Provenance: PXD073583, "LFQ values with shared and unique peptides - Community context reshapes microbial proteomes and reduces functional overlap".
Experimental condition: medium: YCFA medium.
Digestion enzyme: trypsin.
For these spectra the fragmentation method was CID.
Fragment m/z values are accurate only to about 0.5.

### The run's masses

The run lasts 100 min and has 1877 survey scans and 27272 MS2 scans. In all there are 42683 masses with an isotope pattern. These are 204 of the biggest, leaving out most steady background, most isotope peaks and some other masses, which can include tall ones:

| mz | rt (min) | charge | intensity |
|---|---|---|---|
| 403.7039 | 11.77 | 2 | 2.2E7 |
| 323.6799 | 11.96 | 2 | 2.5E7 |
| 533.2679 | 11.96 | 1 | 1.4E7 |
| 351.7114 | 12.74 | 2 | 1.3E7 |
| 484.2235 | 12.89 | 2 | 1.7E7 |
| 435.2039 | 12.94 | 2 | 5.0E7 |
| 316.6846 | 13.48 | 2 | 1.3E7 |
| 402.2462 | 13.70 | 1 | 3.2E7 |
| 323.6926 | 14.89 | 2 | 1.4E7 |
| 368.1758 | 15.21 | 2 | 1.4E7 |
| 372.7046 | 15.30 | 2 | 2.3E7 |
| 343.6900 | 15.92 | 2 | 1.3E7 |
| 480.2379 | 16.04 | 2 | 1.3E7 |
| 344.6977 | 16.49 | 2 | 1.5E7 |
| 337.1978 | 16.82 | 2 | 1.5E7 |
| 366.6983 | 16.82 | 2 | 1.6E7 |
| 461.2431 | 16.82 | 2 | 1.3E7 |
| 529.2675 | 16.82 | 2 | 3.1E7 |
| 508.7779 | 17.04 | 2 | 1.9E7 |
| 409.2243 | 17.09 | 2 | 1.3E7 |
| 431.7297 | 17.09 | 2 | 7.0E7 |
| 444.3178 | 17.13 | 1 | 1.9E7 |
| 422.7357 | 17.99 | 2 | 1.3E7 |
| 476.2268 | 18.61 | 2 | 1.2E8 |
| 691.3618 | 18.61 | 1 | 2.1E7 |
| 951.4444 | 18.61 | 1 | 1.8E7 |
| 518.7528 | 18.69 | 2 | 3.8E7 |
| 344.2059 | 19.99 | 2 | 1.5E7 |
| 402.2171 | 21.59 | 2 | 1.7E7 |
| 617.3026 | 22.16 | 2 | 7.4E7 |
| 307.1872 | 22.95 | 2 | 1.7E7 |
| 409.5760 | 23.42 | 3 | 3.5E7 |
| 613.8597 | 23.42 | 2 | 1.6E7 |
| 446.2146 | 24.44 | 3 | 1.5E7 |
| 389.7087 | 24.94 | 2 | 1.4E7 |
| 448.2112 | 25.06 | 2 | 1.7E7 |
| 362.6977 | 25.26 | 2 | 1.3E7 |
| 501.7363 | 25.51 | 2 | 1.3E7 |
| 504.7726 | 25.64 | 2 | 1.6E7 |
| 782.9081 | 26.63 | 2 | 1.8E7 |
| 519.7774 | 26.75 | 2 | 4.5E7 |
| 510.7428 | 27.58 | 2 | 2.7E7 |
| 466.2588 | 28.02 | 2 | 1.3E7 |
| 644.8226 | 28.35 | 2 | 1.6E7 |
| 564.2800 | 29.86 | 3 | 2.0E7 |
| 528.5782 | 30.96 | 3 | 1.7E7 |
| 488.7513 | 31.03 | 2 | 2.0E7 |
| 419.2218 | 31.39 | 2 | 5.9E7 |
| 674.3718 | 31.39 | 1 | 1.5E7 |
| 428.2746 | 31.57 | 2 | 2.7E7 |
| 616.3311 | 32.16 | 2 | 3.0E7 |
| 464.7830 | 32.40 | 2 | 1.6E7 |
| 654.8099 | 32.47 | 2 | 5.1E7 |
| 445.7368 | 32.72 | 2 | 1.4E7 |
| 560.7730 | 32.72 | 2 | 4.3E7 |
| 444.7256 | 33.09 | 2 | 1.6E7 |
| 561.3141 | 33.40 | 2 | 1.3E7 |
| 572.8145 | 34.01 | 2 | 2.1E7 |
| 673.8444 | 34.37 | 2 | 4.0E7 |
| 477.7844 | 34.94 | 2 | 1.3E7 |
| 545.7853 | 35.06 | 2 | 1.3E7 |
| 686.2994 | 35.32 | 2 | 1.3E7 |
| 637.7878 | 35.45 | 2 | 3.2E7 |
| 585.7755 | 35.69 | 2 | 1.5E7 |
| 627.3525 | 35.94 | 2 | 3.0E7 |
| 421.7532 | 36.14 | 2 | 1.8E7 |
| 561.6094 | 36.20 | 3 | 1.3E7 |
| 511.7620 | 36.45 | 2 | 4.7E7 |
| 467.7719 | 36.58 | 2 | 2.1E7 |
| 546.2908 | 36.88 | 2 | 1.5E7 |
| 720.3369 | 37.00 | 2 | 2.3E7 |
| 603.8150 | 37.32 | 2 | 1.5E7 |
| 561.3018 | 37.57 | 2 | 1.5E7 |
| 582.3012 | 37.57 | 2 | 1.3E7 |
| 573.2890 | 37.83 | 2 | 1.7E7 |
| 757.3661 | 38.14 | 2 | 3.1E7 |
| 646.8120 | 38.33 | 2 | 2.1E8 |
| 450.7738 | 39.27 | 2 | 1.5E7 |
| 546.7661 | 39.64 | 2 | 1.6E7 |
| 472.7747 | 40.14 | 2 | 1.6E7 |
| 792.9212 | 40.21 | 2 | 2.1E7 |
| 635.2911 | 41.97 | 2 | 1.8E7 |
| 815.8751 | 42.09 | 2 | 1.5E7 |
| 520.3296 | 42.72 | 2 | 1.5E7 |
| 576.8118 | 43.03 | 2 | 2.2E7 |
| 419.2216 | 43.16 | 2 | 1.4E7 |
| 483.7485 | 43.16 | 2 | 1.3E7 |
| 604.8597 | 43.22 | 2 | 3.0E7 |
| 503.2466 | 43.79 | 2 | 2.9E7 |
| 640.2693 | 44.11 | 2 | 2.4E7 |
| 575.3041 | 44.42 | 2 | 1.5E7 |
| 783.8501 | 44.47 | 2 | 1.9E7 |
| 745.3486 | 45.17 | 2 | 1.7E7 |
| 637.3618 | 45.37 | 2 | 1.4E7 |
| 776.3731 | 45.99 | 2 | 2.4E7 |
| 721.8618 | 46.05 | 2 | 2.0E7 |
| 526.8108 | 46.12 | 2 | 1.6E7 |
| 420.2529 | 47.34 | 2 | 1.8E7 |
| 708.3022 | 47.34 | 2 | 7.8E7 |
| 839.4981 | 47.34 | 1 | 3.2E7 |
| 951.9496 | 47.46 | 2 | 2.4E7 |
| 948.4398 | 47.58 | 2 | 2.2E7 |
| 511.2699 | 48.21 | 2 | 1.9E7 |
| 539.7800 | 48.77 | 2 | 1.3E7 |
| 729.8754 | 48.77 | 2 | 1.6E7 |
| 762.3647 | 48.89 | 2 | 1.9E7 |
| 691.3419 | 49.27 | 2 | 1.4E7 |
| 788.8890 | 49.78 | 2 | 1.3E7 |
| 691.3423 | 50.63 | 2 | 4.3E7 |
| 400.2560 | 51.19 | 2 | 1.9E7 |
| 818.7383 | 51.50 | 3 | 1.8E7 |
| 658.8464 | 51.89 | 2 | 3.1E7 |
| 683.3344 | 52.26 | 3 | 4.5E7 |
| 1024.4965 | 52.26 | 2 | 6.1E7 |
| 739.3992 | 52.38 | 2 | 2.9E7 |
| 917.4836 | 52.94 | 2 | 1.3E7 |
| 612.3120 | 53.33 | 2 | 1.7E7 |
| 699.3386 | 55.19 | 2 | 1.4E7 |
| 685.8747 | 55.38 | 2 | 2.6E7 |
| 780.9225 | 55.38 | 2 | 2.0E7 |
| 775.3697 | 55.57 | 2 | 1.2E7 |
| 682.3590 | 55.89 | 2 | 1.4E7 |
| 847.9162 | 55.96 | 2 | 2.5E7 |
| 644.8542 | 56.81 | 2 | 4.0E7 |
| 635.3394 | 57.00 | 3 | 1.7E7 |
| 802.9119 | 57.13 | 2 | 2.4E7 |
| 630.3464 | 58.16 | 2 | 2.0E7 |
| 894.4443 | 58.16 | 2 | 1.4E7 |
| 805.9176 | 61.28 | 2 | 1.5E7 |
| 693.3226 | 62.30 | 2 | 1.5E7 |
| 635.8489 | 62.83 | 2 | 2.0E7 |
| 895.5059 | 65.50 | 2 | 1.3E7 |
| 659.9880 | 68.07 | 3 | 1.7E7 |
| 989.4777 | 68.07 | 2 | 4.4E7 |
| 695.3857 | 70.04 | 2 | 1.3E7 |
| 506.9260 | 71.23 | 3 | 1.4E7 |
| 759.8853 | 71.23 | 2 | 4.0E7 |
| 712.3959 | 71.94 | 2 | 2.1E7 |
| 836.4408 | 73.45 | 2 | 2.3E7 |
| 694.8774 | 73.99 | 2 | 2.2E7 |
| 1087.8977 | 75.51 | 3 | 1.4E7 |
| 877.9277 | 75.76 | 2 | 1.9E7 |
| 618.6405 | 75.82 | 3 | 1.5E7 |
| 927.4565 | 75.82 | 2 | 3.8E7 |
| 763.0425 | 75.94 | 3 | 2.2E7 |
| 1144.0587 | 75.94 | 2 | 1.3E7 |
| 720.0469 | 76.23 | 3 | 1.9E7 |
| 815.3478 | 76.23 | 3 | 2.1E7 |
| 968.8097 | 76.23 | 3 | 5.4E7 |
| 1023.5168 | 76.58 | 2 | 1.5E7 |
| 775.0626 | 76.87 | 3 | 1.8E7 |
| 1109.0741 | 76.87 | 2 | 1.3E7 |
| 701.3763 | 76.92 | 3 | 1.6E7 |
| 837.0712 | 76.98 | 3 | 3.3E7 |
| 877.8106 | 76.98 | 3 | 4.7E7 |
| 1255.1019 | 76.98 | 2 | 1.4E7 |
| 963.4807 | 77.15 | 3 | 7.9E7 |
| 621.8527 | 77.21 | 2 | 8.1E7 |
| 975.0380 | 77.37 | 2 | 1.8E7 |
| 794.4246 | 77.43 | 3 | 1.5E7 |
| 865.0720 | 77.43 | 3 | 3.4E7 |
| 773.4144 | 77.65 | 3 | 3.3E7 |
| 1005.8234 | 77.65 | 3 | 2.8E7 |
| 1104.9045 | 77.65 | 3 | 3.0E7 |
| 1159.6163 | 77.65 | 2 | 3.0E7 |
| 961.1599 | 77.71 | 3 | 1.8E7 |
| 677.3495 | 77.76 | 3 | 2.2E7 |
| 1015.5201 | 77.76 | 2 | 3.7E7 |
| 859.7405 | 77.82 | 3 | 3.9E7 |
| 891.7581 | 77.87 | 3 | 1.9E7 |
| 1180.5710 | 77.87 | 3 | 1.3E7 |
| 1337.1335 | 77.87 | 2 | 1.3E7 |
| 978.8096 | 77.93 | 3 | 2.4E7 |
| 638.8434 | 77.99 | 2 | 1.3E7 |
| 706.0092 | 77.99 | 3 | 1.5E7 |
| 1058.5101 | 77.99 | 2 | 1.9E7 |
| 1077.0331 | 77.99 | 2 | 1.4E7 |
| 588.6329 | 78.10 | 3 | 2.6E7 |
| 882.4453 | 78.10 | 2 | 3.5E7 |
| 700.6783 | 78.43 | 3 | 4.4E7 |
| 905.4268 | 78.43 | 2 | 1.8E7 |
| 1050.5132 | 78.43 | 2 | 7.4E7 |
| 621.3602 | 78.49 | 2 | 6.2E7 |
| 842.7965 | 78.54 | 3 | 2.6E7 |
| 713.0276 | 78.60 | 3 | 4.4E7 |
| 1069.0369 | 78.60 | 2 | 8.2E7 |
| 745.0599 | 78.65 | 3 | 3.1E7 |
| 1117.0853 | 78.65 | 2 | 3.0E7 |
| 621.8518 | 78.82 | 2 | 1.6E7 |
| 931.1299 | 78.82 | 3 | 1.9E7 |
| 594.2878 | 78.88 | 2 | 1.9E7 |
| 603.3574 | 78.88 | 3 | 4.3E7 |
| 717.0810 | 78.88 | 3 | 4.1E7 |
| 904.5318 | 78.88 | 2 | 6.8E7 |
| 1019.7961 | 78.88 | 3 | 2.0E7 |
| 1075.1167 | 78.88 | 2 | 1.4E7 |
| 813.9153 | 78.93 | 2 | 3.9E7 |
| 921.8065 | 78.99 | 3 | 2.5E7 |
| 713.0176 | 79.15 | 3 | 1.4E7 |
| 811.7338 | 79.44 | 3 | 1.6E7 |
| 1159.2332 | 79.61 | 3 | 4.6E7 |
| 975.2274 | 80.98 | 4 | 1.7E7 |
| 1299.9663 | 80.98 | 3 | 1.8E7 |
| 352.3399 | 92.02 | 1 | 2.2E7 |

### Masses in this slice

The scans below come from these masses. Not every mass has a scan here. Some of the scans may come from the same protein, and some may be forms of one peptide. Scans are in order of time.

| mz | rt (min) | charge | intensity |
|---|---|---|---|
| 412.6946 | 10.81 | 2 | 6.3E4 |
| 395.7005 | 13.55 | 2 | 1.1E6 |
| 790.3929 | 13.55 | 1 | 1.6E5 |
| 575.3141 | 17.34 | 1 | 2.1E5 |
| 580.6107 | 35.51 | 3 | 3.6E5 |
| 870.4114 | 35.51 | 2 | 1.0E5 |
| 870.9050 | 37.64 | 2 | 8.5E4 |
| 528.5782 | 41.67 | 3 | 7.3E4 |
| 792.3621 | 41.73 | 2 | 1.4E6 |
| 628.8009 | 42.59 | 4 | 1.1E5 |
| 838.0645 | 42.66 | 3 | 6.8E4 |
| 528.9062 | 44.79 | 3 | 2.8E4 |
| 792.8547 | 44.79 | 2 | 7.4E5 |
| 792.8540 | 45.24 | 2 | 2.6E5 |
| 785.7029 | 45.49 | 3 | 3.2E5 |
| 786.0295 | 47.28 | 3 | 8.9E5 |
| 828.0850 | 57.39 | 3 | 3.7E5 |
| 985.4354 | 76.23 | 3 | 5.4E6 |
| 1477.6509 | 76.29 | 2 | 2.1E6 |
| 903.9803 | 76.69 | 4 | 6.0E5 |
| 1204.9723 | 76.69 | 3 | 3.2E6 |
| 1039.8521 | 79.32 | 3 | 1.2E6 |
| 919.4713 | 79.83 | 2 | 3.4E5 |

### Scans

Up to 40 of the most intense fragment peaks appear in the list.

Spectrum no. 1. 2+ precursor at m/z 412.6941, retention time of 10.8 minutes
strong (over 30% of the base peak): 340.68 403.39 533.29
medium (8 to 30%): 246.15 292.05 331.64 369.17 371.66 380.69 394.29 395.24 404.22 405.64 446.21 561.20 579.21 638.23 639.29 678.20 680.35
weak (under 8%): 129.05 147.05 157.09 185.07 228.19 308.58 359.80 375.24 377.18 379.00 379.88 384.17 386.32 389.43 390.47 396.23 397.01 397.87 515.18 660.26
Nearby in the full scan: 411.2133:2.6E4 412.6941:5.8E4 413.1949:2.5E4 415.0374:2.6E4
Top hit: SGM[+15.9949]SAEVK (0.99)
Matched peaks: 129.05: y1-18; 147.05: y1; 228.19: y2-18; 246.15: y2; 292.05: b3; 331.64: y6-18^2; 340.68: y6^2; 369.17: y7^2; 375.24: y3; 379.00: b4; 403.39: prec-18^2; 446.21: y4; 515.18: y5-18; 533.29: y5; 561.20: b6-18; 579.21: b6; 660.26: b7-18; 678.20: b7; 680.35: y6

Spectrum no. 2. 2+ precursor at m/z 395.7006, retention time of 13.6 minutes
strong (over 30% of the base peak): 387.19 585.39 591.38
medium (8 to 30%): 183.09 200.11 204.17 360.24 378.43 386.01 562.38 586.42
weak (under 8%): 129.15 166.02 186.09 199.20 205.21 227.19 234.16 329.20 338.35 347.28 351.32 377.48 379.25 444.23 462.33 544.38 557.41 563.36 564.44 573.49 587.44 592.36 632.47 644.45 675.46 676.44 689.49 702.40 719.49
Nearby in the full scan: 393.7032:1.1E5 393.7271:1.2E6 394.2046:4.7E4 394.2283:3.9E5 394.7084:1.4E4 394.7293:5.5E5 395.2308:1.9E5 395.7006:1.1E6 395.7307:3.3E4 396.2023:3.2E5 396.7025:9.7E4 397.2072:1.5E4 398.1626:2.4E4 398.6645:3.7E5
Top hit: AQEDLSK (0.90)
Matched peaks: 129.15: y1-18; 183.09: b2-17; 200.11: b2; 234.16: y2; 329.20: b3; 347.28: y3; 360.24: y6^2; 387.19: prec-18^2; 444.23: b4; 462.33: y4; 557.41: b5; 591.38: y5; 592.36: y5+i; 702.40: y6-17

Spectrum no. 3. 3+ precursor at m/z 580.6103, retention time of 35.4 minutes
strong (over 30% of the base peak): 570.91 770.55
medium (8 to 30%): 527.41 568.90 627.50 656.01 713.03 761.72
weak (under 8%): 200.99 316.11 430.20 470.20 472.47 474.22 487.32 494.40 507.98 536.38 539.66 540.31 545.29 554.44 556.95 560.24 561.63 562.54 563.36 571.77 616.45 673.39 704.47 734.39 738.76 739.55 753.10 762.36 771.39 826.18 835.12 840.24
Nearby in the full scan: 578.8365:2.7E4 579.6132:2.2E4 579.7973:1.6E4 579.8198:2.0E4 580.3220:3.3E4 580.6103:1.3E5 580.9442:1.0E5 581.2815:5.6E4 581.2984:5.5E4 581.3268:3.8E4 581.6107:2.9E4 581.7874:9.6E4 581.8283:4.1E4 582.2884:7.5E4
Top hit: AEDNGLSGDSLTNYKR (0.90)
Matched peaks: 200.99: b2; 527.41: y9^2; 570.91: y10^2; 627.50: y11^2; 656.01: y12^2; 713.03: y13^2; 761.72: y14-18^2 or y14-17^2; 770.55: y14^2; 835.12: y15^2

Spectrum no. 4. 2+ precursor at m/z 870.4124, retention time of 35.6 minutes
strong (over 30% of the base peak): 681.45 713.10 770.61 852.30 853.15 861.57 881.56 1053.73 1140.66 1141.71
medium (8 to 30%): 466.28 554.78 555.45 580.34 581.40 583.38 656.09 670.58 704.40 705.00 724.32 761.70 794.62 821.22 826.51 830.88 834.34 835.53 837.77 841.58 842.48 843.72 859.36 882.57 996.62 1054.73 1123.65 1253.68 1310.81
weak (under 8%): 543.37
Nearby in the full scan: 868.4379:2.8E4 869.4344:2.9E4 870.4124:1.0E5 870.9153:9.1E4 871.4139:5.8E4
The same neutral mass as scan 3, in a different charge state and at about the same time. Shared peaks include scan 3's y12^2, y13^2 and y14^2.
Top hit: AEDNGLSGDSLTNYKR (0.99)
Matched peaks: 466.28: y3; 580.34: y4; 583.38: b6-17; 656.09: y12^2; 681.45: y5; 713.10: y13^2; 770.61: y14^2; 794.62: y6; 842.48: b9-17; 859.36: b9; 861.57: prec-18^2; 881.56: y7; 882.57: y7+i; 996.62: y8; 1053.73: y9; 1054.73: y9+i; 1123.65: y10-17; 1140.66: y10; 1141.71: y10+i; 1253.68: y11; 1310.81: y12

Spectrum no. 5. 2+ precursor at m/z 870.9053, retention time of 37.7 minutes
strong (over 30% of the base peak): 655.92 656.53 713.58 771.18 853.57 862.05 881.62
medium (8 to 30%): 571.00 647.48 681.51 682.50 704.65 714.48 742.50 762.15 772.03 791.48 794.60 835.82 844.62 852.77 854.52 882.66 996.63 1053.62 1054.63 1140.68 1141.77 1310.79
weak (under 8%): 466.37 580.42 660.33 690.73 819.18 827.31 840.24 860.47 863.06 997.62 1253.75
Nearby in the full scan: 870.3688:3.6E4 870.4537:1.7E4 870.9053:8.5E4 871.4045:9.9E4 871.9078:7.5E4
Relative to scan 4, the neutral mass is about 0.99 Da heavier. The peaks in common include scan 4's y7, y8, y9, y10, y11, y12, y12^2 and y13^2.
Top hit: AEDN[+0.9840]GLSGDSLTNYKR (0.99)
Matched peaks: 466.37: y3; 571.00: y10^2; 580.42: y4; 655.92: y12^2; 660.33: a7; 681.51: y5; 682.50: y5+i; 704.65: y13-18^2; 713.58: y13^2; 762.15: y14-18^2; 771.18: y14^2; 794.60: y6; 835.82: y15^2; 860.47: b9; 862.05: prec-18^2; 881.62: y7; 882.66: y7+i; 996.63: y8; 997.62: y8+i; 1053.62: y9; 1054.63: y9+i; 1140.68: y10; 1141.77: y10+i; 1253.75: y11; 1310.79: y12

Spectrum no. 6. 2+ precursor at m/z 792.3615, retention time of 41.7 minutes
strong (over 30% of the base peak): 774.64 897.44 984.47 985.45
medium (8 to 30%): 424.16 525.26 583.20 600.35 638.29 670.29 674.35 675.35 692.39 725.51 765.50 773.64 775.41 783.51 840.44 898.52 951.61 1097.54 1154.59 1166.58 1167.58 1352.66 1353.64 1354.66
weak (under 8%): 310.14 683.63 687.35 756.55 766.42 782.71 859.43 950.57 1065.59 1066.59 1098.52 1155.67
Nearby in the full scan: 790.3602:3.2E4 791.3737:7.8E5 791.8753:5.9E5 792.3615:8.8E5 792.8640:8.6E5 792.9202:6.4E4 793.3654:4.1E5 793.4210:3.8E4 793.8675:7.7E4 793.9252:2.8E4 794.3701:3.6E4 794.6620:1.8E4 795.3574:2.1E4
Compared with scan 4, this peptide measures about 156.10 Da lighter. The peaks in common include that scan's b9. Shifted by that mass: that scan's y3 to 310.14 (y2 here), y4 to 424.16 (y3 here), y5 to 525.26 (y4 here), y6 to 638.29 (y5 here), y7 to 725.51 (y6 here).
Top hit: AEDNGLSGDSLTNYK (0.99)
Matched peaks: 310.14: y2; 424.16: y3; 525.26: y4; 583.20: b6-17; 600.35: b6; 638.29: y5; 670.29: b7-17; 687.35: b7; 692.39: y13^2; 725.51: y6; 783.51: prec-18^2; 840.44: y7; 859.43: b9; 897.44: y8; 898.52: y8+i; 984.47: y9; 985.45: y9+i; 1097.54: y10; 1098.52: y10+i; 1154.59: y11; 1155.67: y11+i

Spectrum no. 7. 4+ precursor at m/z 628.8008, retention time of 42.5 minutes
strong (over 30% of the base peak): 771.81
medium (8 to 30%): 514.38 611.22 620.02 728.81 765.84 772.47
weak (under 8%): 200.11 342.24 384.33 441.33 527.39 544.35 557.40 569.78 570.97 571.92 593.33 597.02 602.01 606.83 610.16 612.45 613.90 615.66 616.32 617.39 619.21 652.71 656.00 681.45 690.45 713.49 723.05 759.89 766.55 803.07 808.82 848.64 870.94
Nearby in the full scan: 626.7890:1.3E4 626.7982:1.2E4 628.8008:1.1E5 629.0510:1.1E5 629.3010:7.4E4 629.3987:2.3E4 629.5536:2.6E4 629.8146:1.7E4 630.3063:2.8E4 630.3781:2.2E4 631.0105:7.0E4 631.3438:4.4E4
Compared with scan 5, the neutral mass is about 771.38 Da heavier. The peaks in common include scan 5's y10^2, y12^2 and y13^2.
Top hit: AQEDLSKAEDN[+0.9840]GLSGDSLTNYKR (0.95)
Matched peaks: 514.38: y14^3; 527.39: y9^2; 570.97: y10^2; 652.71: y18^3; 656.00: y12^2; 690.45: y19^3; 713.49: y13^2; 728.81: y20^3; 765.84: y21-18^3; 771.81: y21^3; 772.47: b7

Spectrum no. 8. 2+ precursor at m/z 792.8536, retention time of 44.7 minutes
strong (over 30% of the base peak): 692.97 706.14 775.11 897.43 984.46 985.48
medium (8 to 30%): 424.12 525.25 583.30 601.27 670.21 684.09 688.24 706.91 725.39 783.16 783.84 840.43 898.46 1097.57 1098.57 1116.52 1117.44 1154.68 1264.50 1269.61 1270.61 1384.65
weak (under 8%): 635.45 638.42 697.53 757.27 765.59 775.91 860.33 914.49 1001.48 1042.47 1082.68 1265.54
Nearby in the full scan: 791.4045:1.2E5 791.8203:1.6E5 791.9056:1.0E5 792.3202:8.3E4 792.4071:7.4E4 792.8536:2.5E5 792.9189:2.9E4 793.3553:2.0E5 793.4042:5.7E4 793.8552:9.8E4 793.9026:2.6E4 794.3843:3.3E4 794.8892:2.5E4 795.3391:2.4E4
Relative to scan 6, this peptide measures about 0.98 Da heavier. Recurring here: scan 6's y4, y5, y6, y7, y8, y9, y10 and y11.
Top hit: AEDN[+0.9840]GLSGDSLTNYK (0.98)
Matched peaks: 424.12: y3; 525.25: y4; 583.30: b6-18; 601.27: b6; 635.45: y12^2; 638.42: y5; 670.21: b7-18; 688.24: b7; 692.97: y13^2; 725.39: y6; 757.27: y14^2; 783.84: prec-18^2; 840.43: y7; 860.33: b9; 897.43: y8; 898.46: y8+i; 984.46: y9; 985.48: y9+i; 1042.47: b11-18; 1097.57: y10; 1098.57: y10+i; 1154.68: y11; 1269.61: y12; 1270.61: y12+i; 1384.65: y13

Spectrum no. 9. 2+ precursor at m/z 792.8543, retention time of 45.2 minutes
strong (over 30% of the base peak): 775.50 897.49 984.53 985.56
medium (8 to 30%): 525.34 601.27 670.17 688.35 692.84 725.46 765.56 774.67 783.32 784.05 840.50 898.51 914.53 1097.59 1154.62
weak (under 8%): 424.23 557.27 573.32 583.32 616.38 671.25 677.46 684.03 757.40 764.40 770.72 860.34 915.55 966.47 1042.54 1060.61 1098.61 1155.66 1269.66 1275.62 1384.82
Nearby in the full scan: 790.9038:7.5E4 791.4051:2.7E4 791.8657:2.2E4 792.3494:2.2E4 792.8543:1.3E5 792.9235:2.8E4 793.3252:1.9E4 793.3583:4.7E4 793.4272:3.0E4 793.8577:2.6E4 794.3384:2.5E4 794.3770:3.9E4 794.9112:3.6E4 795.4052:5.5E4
Same precursor as scan 8 and at about the same time. Recurring here: that scan's y8, y9, y10, y11, y12, y13, y13^2 and y14^2.
Top hit: AEDN[+0.9840]GLSGDSLTNYK (0.95)
Matched peaks: 424.23: y3; 525.34: y4; 573.32: a6; 583.32: b6-18; 601.27: b6; 684.03: y13-18^2; 688.35: b7; 692.84: y13^2; 725.46: y6; 757.40: y14^2; 784.05: prec-18^2; 840.50: y7; 860.34: b9; 897.49: y8; 898.51: y8+i; 966.47: y9-18; 984.53: y9; 985.56: y9+i; 1042.54: b11-18; 1060.61: b11; 1097.59: y10; 1098.61: y10+i; 1154.62: y11; 1155.66: y11+i; 1269.66: y12; 1275.62: b13; 1384.82: y13

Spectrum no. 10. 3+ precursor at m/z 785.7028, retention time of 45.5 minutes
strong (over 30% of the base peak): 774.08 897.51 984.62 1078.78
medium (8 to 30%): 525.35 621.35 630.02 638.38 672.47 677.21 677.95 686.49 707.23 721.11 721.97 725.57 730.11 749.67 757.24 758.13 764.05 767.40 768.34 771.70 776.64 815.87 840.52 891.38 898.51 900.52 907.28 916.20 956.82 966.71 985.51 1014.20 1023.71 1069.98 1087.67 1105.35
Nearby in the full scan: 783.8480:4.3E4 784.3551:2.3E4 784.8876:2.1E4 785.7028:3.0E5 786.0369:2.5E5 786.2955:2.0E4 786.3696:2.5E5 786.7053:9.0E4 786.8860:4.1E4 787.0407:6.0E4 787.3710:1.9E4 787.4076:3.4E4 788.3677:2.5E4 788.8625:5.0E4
Compared with scan 6, the neutral mass is about 771.38 Da heavier. Shared peaks include scan 6's y4, y5, y6, y7, y8 and y9.
Top hit: AQEDLSKAEDNGLSGDSLTNYK (0.99)
Matched peaks: 525.35: y4; 630.02: b12^2; 638.38: y5; 686.49: b13^2; 721.11: b14-18^2; 725.57: y6; 730.11: b14^2; 757.24: y14^2; 815.87: b16^2; 840.52: y7; 897.51: y8; 898.51: y8+i; 916.20: b18^2; 956.82: y18^2; 966.71: b19^2; 984.62: y9; 985.51: y9+i; 1014.20: y19^2; 1023.71: b20^2; 1078.78: y20^2; 1087.67: b10; 1105.35: b21^2

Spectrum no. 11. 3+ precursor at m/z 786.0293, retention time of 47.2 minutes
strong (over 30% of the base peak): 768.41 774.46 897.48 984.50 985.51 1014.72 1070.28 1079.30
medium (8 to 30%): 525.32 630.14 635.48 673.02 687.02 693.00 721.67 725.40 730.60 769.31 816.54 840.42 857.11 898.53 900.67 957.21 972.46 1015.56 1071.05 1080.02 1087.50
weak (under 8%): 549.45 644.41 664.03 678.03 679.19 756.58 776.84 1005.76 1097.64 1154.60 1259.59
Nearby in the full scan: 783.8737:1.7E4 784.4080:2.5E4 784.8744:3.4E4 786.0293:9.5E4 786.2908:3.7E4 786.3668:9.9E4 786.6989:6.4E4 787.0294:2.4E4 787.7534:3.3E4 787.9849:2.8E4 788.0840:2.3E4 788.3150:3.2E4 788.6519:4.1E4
Compared with scan 10, this peptide measures about 0.98 Da heavier. Shared peaks include scan 10's b12^2, b14^2, y4, y6, y7, y8, y9 and y18^2.
Top hit: AQEDLSKAEDN[+0.9840]GLSGDSLTNYK (0.98)
Matched peaks: 525.32: y4; 549.45: y10^2; 630.14: b12^2; 635.48: y12^2; 644.41: b6; 678.03: b13-18^2; 687.02: b13^2; 693.00: y13^2; 725.40: y6; 730.60: b14^2; 816.54: b16^2; 840.42: y7; 857.11: y16^2; 897.48: y8; 898.53: y8+i; 900.67: y17^2; 957.21: y18^2; 972.46: b9; 984.50: y9; 985.51: y9+i; 1014.72: y19^2; 1079.30: y20^2; 1087.50: b10; 1097.64: y10; 1154.60: y11; 1259.59: b12

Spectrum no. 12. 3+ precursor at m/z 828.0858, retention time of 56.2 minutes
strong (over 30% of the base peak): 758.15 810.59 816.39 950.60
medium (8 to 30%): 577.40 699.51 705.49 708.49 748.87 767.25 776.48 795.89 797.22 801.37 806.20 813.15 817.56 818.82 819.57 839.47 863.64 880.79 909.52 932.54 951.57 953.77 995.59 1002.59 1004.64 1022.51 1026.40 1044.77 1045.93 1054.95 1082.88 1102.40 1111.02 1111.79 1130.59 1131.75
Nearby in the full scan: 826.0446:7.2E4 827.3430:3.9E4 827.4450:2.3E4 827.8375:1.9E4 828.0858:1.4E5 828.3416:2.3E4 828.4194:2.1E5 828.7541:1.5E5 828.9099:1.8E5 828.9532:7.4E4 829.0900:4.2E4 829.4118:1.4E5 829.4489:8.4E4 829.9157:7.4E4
Top hit: ISSAIHSVDTAYSTVSSAQTTLSR (0.90)
Matched peaks: 577.40: y5; 705.49: y6; 758.15: b15-18^2; 767.25: b15^2; 776.48: y7; 810.59: b16^2; 863.64: y8; 932.54: y9-18; 950.60: y9; 951.57: y9+i; 953.77: b19^2

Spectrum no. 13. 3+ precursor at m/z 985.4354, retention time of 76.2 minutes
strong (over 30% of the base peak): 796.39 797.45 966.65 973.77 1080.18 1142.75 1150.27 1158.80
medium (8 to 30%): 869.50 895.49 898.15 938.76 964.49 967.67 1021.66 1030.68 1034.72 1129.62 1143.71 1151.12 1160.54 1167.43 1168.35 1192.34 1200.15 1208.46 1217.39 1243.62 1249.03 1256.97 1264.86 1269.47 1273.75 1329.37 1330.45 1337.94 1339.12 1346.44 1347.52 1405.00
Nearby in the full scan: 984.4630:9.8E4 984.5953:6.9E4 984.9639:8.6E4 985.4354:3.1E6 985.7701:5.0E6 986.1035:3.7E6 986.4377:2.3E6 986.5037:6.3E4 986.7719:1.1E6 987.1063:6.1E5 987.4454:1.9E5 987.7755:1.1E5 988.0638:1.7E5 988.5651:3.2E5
Top hit: AVEDAQSSVDSAWDSYNYAVSQYEAAK (0.90)
Matched peaks: 796.39: y7; 797.45: y7+i; 869.50: b9-18; 895.49: y8; 898.15: y15^2; 966.65: y9; 967.67: y9+i; 1021.66: b19-18^2; 1030.68: b19^2; 1034.72: y18^2; 1080.18: b20^2; 1129.62: y10; 1160.54: b12; 1243.62: y11

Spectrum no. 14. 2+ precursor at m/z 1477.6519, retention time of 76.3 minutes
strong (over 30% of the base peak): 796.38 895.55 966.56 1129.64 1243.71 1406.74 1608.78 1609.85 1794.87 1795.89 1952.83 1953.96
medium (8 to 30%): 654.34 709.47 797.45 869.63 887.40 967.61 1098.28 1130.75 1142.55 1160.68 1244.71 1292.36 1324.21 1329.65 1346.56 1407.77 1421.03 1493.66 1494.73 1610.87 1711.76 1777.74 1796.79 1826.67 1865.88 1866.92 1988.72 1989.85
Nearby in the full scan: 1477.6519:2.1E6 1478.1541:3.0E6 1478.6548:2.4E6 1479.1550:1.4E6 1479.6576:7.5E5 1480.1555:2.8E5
The same neutral mass as scan 13, at another charge and at about the same time. Recurring here: that scan's b12, y7, y8, y9, y10 and y11.
Top hit: AVEDAQSSVDSAWDSYNYAVSQYEAAK (0.99)
Matched peaks: 709.47: y6; 796.38: y7; 797.45: y7+i; 887.40: b9; 895.55: y8; 966.56: y9; 967.61: y9+i; 1129.64: y10; 1130.75: y10+i; 1142.55: b12-18; 1160.68: b12; 1243.71: y11; 1244.71: y11+i; 1329.65: b13-17; 1346.56: b13; 1406.74: y12; 1407.77: y12+i; 1493.66: y13; 1494.73: y13+i; 1608.78: y14; 1609.85: y14+i; 1711.76: b16; 1777.74: y15-17; 1794.87: y15; 1795.89: y15+i; 1865.88: y16; 1866.92: y16+i; 1952.83: y17; 1953.96: y17+i

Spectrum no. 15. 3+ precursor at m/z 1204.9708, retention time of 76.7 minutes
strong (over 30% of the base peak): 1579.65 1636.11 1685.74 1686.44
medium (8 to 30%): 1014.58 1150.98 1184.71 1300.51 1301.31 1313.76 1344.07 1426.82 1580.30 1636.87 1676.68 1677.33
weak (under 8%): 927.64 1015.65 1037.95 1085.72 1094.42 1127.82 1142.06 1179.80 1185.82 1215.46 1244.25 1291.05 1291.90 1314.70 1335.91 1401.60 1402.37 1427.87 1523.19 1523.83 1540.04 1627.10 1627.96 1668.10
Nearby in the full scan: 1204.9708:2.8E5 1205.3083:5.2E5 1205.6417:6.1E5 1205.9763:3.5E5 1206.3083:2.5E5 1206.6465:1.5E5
Top hit: NTTPVQKPVTIGVSDGSYTQIIEGISDGDAILVPK (0.90)
Matched peaks: 927.64: y9; 1014.58: y10; 1015.65: y10+i; 1127.82: y11; 1150.98: b22^2; 1179.80: b11; 1184.71: y12; 1185.82: y12+i; 1300.51: b25^2; 1313.76: y13; 1314.70: y13+i; 1335.91: b13; 1344.07: b26^2; 1426.82: y14; 1427.87: y14+i; 1540.04: y15; 1579.65: b31^2; 1636.11: b32^2; 1668.10: y16; 1676.68: b33-18^2; 1685.74: b33^2

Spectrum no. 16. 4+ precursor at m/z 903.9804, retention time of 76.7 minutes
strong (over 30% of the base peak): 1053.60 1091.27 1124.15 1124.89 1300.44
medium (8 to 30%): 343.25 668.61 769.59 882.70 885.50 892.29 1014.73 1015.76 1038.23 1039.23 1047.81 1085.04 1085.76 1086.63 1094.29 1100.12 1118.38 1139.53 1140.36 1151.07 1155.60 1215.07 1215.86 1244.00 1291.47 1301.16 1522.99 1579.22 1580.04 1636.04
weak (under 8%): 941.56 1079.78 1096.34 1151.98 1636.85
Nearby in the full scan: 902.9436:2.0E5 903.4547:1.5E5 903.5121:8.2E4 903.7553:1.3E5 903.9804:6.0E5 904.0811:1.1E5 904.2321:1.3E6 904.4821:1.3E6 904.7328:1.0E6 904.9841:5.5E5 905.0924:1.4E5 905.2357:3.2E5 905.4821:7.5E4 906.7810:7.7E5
Same neutral mass as scan 15, in a different charge state and at about the same time. The peaks in common include scan 15's b22^2, b25^2, b31^2, b32^2 and y10.
Top hit: NTTPVQKPVTIGVSDGSYTQIIEGISDGDAILVPK (0.90)
Matched peaks: 343.25: y3; 668.61: b13^2; 769.59: b15^2 or b7; 1014.73: y10; 1085.04: b21-18^2; 1094.29: b21^2; 1096.34: y21^2; 1139.53: y22^2; 1151.07: b22^2; 1215.07: b23^2; 1244.00: b24^2; 1291.47: b25-18^2; 1300.44: b25^2; 1522.99: b30^2; 1579.22: b31^2; 1636.04: b32^2

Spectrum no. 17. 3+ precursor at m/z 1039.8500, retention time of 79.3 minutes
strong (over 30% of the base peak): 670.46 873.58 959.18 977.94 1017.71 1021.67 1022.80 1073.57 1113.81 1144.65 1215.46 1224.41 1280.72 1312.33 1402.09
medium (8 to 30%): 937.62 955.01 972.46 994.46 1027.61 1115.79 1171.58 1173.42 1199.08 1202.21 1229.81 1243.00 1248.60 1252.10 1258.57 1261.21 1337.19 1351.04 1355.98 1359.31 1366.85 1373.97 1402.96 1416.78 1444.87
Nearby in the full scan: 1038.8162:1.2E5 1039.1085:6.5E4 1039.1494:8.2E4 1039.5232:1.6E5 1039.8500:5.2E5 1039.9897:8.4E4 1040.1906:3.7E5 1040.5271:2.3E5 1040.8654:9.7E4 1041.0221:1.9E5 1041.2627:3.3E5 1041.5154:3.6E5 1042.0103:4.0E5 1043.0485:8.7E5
Top hit: DGIISALPVEVGSYVASAGSVATVTDYSEMK with an M+1 precursor (0.90)
Matched peaks: 670.46: b7; 873.58: y7; 937.62: b20^2; 972.46: y8; 1073.57: y9; 1113.81: b24-18^2; 1144.65: y10; 1173.42: b25^2; 1224.41: y24^2; 1280.72: y25^2; 1312.33: b27^2; 1355.98: b28^2

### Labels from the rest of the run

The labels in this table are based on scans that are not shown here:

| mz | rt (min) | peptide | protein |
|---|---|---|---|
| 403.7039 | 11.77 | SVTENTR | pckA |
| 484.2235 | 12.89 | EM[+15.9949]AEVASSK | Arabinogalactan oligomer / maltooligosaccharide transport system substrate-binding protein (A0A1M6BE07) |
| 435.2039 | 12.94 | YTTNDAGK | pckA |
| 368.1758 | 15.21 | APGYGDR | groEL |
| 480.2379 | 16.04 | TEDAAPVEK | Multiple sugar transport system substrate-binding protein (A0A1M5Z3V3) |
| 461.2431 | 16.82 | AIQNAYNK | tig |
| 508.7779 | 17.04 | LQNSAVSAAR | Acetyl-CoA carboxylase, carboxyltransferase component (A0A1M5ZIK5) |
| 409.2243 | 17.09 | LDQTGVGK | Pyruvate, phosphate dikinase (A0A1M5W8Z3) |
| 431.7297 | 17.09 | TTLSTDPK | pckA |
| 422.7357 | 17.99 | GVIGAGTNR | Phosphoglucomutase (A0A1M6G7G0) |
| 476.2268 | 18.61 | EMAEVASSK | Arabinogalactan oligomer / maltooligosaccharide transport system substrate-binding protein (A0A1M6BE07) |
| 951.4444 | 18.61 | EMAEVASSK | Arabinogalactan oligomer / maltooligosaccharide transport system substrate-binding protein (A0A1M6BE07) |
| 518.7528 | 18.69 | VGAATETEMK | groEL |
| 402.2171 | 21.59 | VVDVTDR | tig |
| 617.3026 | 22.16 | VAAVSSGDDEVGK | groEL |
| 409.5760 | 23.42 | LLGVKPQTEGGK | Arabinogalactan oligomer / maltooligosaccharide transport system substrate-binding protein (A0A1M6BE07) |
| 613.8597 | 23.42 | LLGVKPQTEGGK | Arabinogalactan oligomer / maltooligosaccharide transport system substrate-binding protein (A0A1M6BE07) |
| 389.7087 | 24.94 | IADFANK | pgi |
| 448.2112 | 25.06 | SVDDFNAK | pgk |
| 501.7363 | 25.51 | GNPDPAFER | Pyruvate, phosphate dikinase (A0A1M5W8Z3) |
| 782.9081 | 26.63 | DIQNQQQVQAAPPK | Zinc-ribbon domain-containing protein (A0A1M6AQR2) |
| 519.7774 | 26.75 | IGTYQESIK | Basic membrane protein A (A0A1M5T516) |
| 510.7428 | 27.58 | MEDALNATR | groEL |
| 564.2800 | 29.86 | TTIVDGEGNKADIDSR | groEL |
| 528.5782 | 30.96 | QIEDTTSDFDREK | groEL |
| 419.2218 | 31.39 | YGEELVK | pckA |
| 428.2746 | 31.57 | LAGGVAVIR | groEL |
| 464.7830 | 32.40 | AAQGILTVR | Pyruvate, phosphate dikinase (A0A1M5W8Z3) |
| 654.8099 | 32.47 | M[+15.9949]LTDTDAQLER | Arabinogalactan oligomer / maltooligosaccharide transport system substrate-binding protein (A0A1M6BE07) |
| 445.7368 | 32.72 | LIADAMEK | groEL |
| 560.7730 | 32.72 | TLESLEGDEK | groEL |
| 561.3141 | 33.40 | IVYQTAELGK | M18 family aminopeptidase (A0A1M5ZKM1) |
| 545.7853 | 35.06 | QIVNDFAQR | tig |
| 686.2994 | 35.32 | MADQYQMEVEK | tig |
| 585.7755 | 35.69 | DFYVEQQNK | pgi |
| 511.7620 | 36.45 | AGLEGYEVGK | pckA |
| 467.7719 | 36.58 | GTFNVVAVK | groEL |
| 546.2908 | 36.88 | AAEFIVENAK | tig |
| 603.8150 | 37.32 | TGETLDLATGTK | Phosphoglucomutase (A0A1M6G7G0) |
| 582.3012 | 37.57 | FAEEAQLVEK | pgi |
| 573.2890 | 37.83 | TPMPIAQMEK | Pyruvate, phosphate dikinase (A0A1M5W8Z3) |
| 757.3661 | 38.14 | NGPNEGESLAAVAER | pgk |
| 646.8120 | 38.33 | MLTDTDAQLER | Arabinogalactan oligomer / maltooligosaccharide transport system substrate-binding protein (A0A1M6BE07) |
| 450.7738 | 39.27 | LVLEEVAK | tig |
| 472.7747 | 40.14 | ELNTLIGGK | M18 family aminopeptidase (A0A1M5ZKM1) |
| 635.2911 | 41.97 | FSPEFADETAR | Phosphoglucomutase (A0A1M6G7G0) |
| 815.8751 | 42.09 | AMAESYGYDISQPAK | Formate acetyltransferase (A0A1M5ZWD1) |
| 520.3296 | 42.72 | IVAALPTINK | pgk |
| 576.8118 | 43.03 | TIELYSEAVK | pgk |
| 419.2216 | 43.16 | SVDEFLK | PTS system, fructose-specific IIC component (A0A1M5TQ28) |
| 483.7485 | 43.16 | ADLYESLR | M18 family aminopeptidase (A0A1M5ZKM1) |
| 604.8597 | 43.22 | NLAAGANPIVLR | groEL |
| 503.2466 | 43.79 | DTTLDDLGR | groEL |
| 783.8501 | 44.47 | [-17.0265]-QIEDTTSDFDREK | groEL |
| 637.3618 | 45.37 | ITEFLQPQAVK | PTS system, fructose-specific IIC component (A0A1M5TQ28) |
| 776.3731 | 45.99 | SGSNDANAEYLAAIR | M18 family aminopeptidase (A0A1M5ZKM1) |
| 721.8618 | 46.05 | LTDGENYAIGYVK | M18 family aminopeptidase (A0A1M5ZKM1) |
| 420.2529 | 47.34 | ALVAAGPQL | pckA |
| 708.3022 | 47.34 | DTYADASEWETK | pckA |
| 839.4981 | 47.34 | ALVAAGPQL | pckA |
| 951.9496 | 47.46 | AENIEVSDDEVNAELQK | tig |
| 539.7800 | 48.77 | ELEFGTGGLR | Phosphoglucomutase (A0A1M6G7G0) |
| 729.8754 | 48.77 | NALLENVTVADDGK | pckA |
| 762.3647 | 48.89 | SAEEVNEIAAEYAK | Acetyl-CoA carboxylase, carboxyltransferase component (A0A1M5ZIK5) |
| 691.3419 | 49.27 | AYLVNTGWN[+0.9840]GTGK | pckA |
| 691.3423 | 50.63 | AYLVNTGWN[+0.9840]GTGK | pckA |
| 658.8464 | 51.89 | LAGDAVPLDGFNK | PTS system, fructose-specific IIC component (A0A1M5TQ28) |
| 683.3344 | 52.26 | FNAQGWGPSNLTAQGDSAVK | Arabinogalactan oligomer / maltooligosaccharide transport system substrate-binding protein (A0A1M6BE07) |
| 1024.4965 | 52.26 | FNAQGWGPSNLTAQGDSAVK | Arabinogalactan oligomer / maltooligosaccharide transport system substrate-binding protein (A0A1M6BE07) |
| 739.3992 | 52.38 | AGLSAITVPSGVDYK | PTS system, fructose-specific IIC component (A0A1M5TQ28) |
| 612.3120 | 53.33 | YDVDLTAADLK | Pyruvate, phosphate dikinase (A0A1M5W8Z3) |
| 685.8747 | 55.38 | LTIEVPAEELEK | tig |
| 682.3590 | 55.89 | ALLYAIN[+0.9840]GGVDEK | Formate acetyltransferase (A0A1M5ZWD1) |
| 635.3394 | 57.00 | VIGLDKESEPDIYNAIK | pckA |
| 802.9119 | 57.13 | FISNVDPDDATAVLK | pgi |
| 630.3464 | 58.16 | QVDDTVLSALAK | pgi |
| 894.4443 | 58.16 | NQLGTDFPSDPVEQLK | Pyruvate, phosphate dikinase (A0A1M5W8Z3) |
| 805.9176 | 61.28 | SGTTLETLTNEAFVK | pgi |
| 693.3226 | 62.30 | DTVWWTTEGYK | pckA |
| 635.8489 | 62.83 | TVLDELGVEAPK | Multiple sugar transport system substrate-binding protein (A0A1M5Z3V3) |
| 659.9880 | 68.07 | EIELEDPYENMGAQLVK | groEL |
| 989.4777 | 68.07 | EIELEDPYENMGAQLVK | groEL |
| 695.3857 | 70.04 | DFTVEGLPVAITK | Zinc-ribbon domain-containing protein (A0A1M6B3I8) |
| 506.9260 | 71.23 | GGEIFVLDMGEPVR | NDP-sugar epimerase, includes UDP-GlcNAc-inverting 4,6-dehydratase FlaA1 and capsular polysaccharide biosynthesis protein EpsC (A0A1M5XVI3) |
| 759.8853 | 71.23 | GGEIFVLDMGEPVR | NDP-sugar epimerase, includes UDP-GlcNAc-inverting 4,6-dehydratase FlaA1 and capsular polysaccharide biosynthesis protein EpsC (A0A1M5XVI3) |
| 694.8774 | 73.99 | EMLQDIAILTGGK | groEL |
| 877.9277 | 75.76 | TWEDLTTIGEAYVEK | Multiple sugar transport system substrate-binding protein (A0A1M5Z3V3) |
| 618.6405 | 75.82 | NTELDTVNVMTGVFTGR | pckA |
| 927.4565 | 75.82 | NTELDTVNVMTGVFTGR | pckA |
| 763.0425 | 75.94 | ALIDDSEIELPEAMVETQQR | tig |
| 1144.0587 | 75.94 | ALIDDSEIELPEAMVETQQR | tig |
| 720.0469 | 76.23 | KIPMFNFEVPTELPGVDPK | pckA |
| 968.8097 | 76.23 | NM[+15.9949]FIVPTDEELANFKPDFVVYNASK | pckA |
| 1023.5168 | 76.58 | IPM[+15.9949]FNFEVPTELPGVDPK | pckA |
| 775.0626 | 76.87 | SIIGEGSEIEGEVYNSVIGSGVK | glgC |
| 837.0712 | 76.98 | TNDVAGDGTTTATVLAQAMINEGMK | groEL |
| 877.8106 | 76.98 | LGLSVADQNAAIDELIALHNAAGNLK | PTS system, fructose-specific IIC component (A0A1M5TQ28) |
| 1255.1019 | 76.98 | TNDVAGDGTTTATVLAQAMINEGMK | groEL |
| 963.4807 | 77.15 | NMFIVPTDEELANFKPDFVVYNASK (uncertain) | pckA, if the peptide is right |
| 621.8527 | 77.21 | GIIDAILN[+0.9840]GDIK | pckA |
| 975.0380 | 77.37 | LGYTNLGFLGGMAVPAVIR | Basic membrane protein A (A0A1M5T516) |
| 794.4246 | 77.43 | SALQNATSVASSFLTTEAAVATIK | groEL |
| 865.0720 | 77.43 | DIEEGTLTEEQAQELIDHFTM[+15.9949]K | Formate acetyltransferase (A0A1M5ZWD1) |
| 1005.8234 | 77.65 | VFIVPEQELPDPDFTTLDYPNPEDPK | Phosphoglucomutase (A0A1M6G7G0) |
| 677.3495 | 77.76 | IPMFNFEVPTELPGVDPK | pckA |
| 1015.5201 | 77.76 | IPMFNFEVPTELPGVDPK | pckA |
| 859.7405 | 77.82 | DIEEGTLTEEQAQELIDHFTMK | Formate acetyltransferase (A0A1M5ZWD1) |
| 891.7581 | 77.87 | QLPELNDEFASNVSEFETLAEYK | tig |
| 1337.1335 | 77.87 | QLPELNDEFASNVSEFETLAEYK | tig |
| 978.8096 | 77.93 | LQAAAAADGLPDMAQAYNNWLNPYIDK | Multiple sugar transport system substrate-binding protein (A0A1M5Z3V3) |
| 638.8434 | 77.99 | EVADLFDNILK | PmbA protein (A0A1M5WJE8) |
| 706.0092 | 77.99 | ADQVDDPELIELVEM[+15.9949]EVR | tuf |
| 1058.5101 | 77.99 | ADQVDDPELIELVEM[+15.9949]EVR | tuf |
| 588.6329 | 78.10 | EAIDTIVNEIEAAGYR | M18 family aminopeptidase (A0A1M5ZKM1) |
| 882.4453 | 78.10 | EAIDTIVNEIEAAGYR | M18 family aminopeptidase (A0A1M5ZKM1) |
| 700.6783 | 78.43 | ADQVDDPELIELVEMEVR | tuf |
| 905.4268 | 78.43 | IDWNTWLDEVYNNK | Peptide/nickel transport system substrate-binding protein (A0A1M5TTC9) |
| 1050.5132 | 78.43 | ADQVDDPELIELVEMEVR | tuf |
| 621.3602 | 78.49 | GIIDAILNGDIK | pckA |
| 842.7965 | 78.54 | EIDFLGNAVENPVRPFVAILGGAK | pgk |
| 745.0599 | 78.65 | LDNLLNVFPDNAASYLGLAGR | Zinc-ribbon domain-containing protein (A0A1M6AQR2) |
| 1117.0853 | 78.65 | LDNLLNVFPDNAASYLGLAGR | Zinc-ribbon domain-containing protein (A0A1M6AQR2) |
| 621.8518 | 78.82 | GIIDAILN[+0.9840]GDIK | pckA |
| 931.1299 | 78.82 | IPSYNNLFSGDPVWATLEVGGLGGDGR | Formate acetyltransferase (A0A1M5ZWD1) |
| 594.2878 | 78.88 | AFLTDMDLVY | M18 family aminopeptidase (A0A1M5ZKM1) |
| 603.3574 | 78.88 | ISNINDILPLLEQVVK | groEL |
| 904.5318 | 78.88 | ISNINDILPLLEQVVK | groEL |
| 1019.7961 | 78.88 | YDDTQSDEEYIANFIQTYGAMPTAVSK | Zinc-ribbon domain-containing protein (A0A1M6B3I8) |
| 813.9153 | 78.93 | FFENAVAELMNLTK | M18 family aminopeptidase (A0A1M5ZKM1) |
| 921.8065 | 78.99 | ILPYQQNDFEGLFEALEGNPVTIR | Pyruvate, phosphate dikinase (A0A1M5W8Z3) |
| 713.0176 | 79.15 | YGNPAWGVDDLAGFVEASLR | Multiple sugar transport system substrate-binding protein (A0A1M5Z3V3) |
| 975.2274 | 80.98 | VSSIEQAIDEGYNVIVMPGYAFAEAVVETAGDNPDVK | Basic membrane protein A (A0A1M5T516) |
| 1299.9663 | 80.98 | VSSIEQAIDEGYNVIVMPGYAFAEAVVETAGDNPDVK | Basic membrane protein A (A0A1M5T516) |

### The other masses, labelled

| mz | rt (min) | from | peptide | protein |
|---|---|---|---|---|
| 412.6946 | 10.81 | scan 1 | SGM[+15.9949]SAEVK | RND family efflux transporter, MFP subunit (A0A1M6E4U2) |
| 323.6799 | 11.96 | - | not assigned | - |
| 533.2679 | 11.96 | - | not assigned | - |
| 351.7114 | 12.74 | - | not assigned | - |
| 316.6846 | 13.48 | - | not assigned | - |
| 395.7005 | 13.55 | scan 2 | AQEDLSK | RND family efflux transporter, MFP subunit (A0A1M6E4U2) |
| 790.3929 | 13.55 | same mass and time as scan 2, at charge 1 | AQEDLSK | RND family efflux transporter, MFP subunit (A0A1M6E4U2) |
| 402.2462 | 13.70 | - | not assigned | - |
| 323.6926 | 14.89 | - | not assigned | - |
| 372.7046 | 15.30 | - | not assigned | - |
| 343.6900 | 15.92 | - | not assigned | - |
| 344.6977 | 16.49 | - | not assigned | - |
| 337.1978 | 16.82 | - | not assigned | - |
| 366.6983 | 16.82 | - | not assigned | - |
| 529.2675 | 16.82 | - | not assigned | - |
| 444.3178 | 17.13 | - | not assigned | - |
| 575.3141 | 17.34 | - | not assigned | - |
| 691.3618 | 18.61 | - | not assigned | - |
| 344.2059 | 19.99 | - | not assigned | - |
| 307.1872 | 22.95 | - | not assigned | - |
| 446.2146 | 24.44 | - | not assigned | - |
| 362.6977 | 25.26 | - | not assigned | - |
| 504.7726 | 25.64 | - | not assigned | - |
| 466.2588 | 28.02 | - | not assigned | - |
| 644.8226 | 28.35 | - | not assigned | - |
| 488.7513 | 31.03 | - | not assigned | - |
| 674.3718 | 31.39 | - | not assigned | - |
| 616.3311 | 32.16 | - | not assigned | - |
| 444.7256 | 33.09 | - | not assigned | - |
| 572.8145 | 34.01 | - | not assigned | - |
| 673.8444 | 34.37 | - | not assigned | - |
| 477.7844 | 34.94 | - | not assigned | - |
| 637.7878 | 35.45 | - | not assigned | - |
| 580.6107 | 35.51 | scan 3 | AEDNGLSGDSLTNYKR | RND family efflux transporter, MFP subunit (A0A1M6E4U2) |
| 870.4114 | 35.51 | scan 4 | AEDNGLSGDSLTNYKR | RND family efflux transporter, MFP subunit (A0A1M6E4U2) |
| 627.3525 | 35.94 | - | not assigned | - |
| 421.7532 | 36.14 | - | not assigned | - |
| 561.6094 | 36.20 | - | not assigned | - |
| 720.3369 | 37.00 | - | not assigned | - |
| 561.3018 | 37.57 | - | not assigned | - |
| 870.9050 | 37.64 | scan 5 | AEDN[+0.9840]GLSGDSLTNYKR | RND family efflux transporter, MFP subunit (A0A1M6E4U2) |
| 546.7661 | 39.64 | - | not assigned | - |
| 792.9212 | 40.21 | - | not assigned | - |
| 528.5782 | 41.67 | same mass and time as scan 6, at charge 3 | AEDNGLSGDSLTNYK | RND family efflux transporter, MFP subunit (A0A1M6E4U2) |
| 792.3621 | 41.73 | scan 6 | AEDNGLSGDSLTNYK | RND family efflux transporter, MFP subunit (A0A1M6E4U2) |
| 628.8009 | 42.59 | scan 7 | AQEDLSKAEDN[+0.9840]GLSGDSLTNYKR | RND family efflux transporter, MFP subunit (A0A1M6E4U2) |
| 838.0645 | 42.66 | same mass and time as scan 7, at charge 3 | AQEDLSKAEDN[+0.9840]GLSGDSLTNYKR | RND family efflux transporter, MFP subunit (A0A1M6E4U2) |
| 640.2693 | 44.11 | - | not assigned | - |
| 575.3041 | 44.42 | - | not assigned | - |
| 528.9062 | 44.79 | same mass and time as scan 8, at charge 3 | AEDN[+0.9840]GLSGDSLTNYK | RND family efflux transporter, MFP subunit (A0A1M6E4U2) |
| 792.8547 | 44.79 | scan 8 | AEDN[+0.9840]GLSGDSLTNYK | RND family efflux transporter, MFP subunit (A0A1M6E4U2) |
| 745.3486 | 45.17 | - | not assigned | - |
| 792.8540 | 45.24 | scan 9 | AEDN[+0.9840]GLSGDSLTNYK | RND family efflux transporter, MFP subunit (A0A1M6E4U2) |
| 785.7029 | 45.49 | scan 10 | AQEDLSKAEDNGLSGDSLTNYK | RND family efflux transporter, MFP subunit (A0A1M6E4U2) |
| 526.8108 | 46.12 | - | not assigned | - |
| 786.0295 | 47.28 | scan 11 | AQEDLSKAEDN[+0.9840]GLSGDSLTNYK | RND family efflux transporter, MFP subunit (A0A1M6E4U2) |
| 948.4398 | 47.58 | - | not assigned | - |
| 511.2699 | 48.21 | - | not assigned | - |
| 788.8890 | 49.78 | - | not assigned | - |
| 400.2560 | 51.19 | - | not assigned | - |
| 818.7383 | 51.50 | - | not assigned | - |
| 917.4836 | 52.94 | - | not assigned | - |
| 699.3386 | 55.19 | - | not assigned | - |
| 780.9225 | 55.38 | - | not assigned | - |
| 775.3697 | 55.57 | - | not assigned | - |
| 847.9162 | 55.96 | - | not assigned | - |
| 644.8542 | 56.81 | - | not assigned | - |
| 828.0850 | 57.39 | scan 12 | ISSAIHSVDTAYSTVSSAQTTLSR | RND family efflux transporter, MFP subunit (A0A1M6E4U2) |
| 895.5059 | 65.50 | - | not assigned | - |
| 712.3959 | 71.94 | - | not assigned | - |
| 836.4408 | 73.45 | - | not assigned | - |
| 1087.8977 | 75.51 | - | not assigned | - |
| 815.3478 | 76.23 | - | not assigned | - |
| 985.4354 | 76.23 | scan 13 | AVEDAQSSVDSAWDSYNYAVSQYEAAK | RND family efflux transporter, MFP subunit (A0A1M6E4U2) |
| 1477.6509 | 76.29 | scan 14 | AVEDAQSSVDSAWDSYNYAVSQYEAAK | RND family efflux transporter, MFP subunit (A0A1M6E4U2) |
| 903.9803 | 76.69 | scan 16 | NTTPVQKPVTIGVSDGSYTQIIEGISDGDAILVPK | RND family efflux transporter, MFP subunit (A0A1M6E4U2) |
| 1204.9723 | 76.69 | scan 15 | NTTPVQKPVTIGVSDGSYTQIIEGISDGDAILVPK | RND family efflux transporter, MFP subunit (A0A1M6E4U2) |
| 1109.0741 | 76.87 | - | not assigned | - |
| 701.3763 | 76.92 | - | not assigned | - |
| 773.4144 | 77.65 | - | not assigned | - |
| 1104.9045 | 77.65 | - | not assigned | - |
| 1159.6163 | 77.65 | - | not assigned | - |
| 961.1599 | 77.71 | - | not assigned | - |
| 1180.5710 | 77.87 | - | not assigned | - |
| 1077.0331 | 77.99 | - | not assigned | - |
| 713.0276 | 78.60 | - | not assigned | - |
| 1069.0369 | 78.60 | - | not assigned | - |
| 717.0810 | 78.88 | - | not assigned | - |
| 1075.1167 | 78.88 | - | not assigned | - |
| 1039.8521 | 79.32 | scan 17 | DGIISALPVEVGSYVASAGSVATVTDYSEMK with an M+1 precursor | RND family efflux transporter, MFP subunit (A0A1M6E4U2) |
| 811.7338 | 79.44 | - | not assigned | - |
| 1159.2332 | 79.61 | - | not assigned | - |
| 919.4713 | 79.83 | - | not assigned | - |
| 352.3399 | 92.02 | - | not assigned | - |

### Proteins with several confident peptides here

- Scans 1, 2, 3, 4, 5, 6, 7, 8, 9, 10, 11, 12, 13, 14, 15, 16 and 17: 10 peptides of RND family efflux transporter, MFP subunit (SAMN02745229_03661, A0A1M6E4U2, Butyrivibrio fibrisolvens). These scans cover residues 184-257, 336-366, 430-437 and 474-508 of its 534 residues.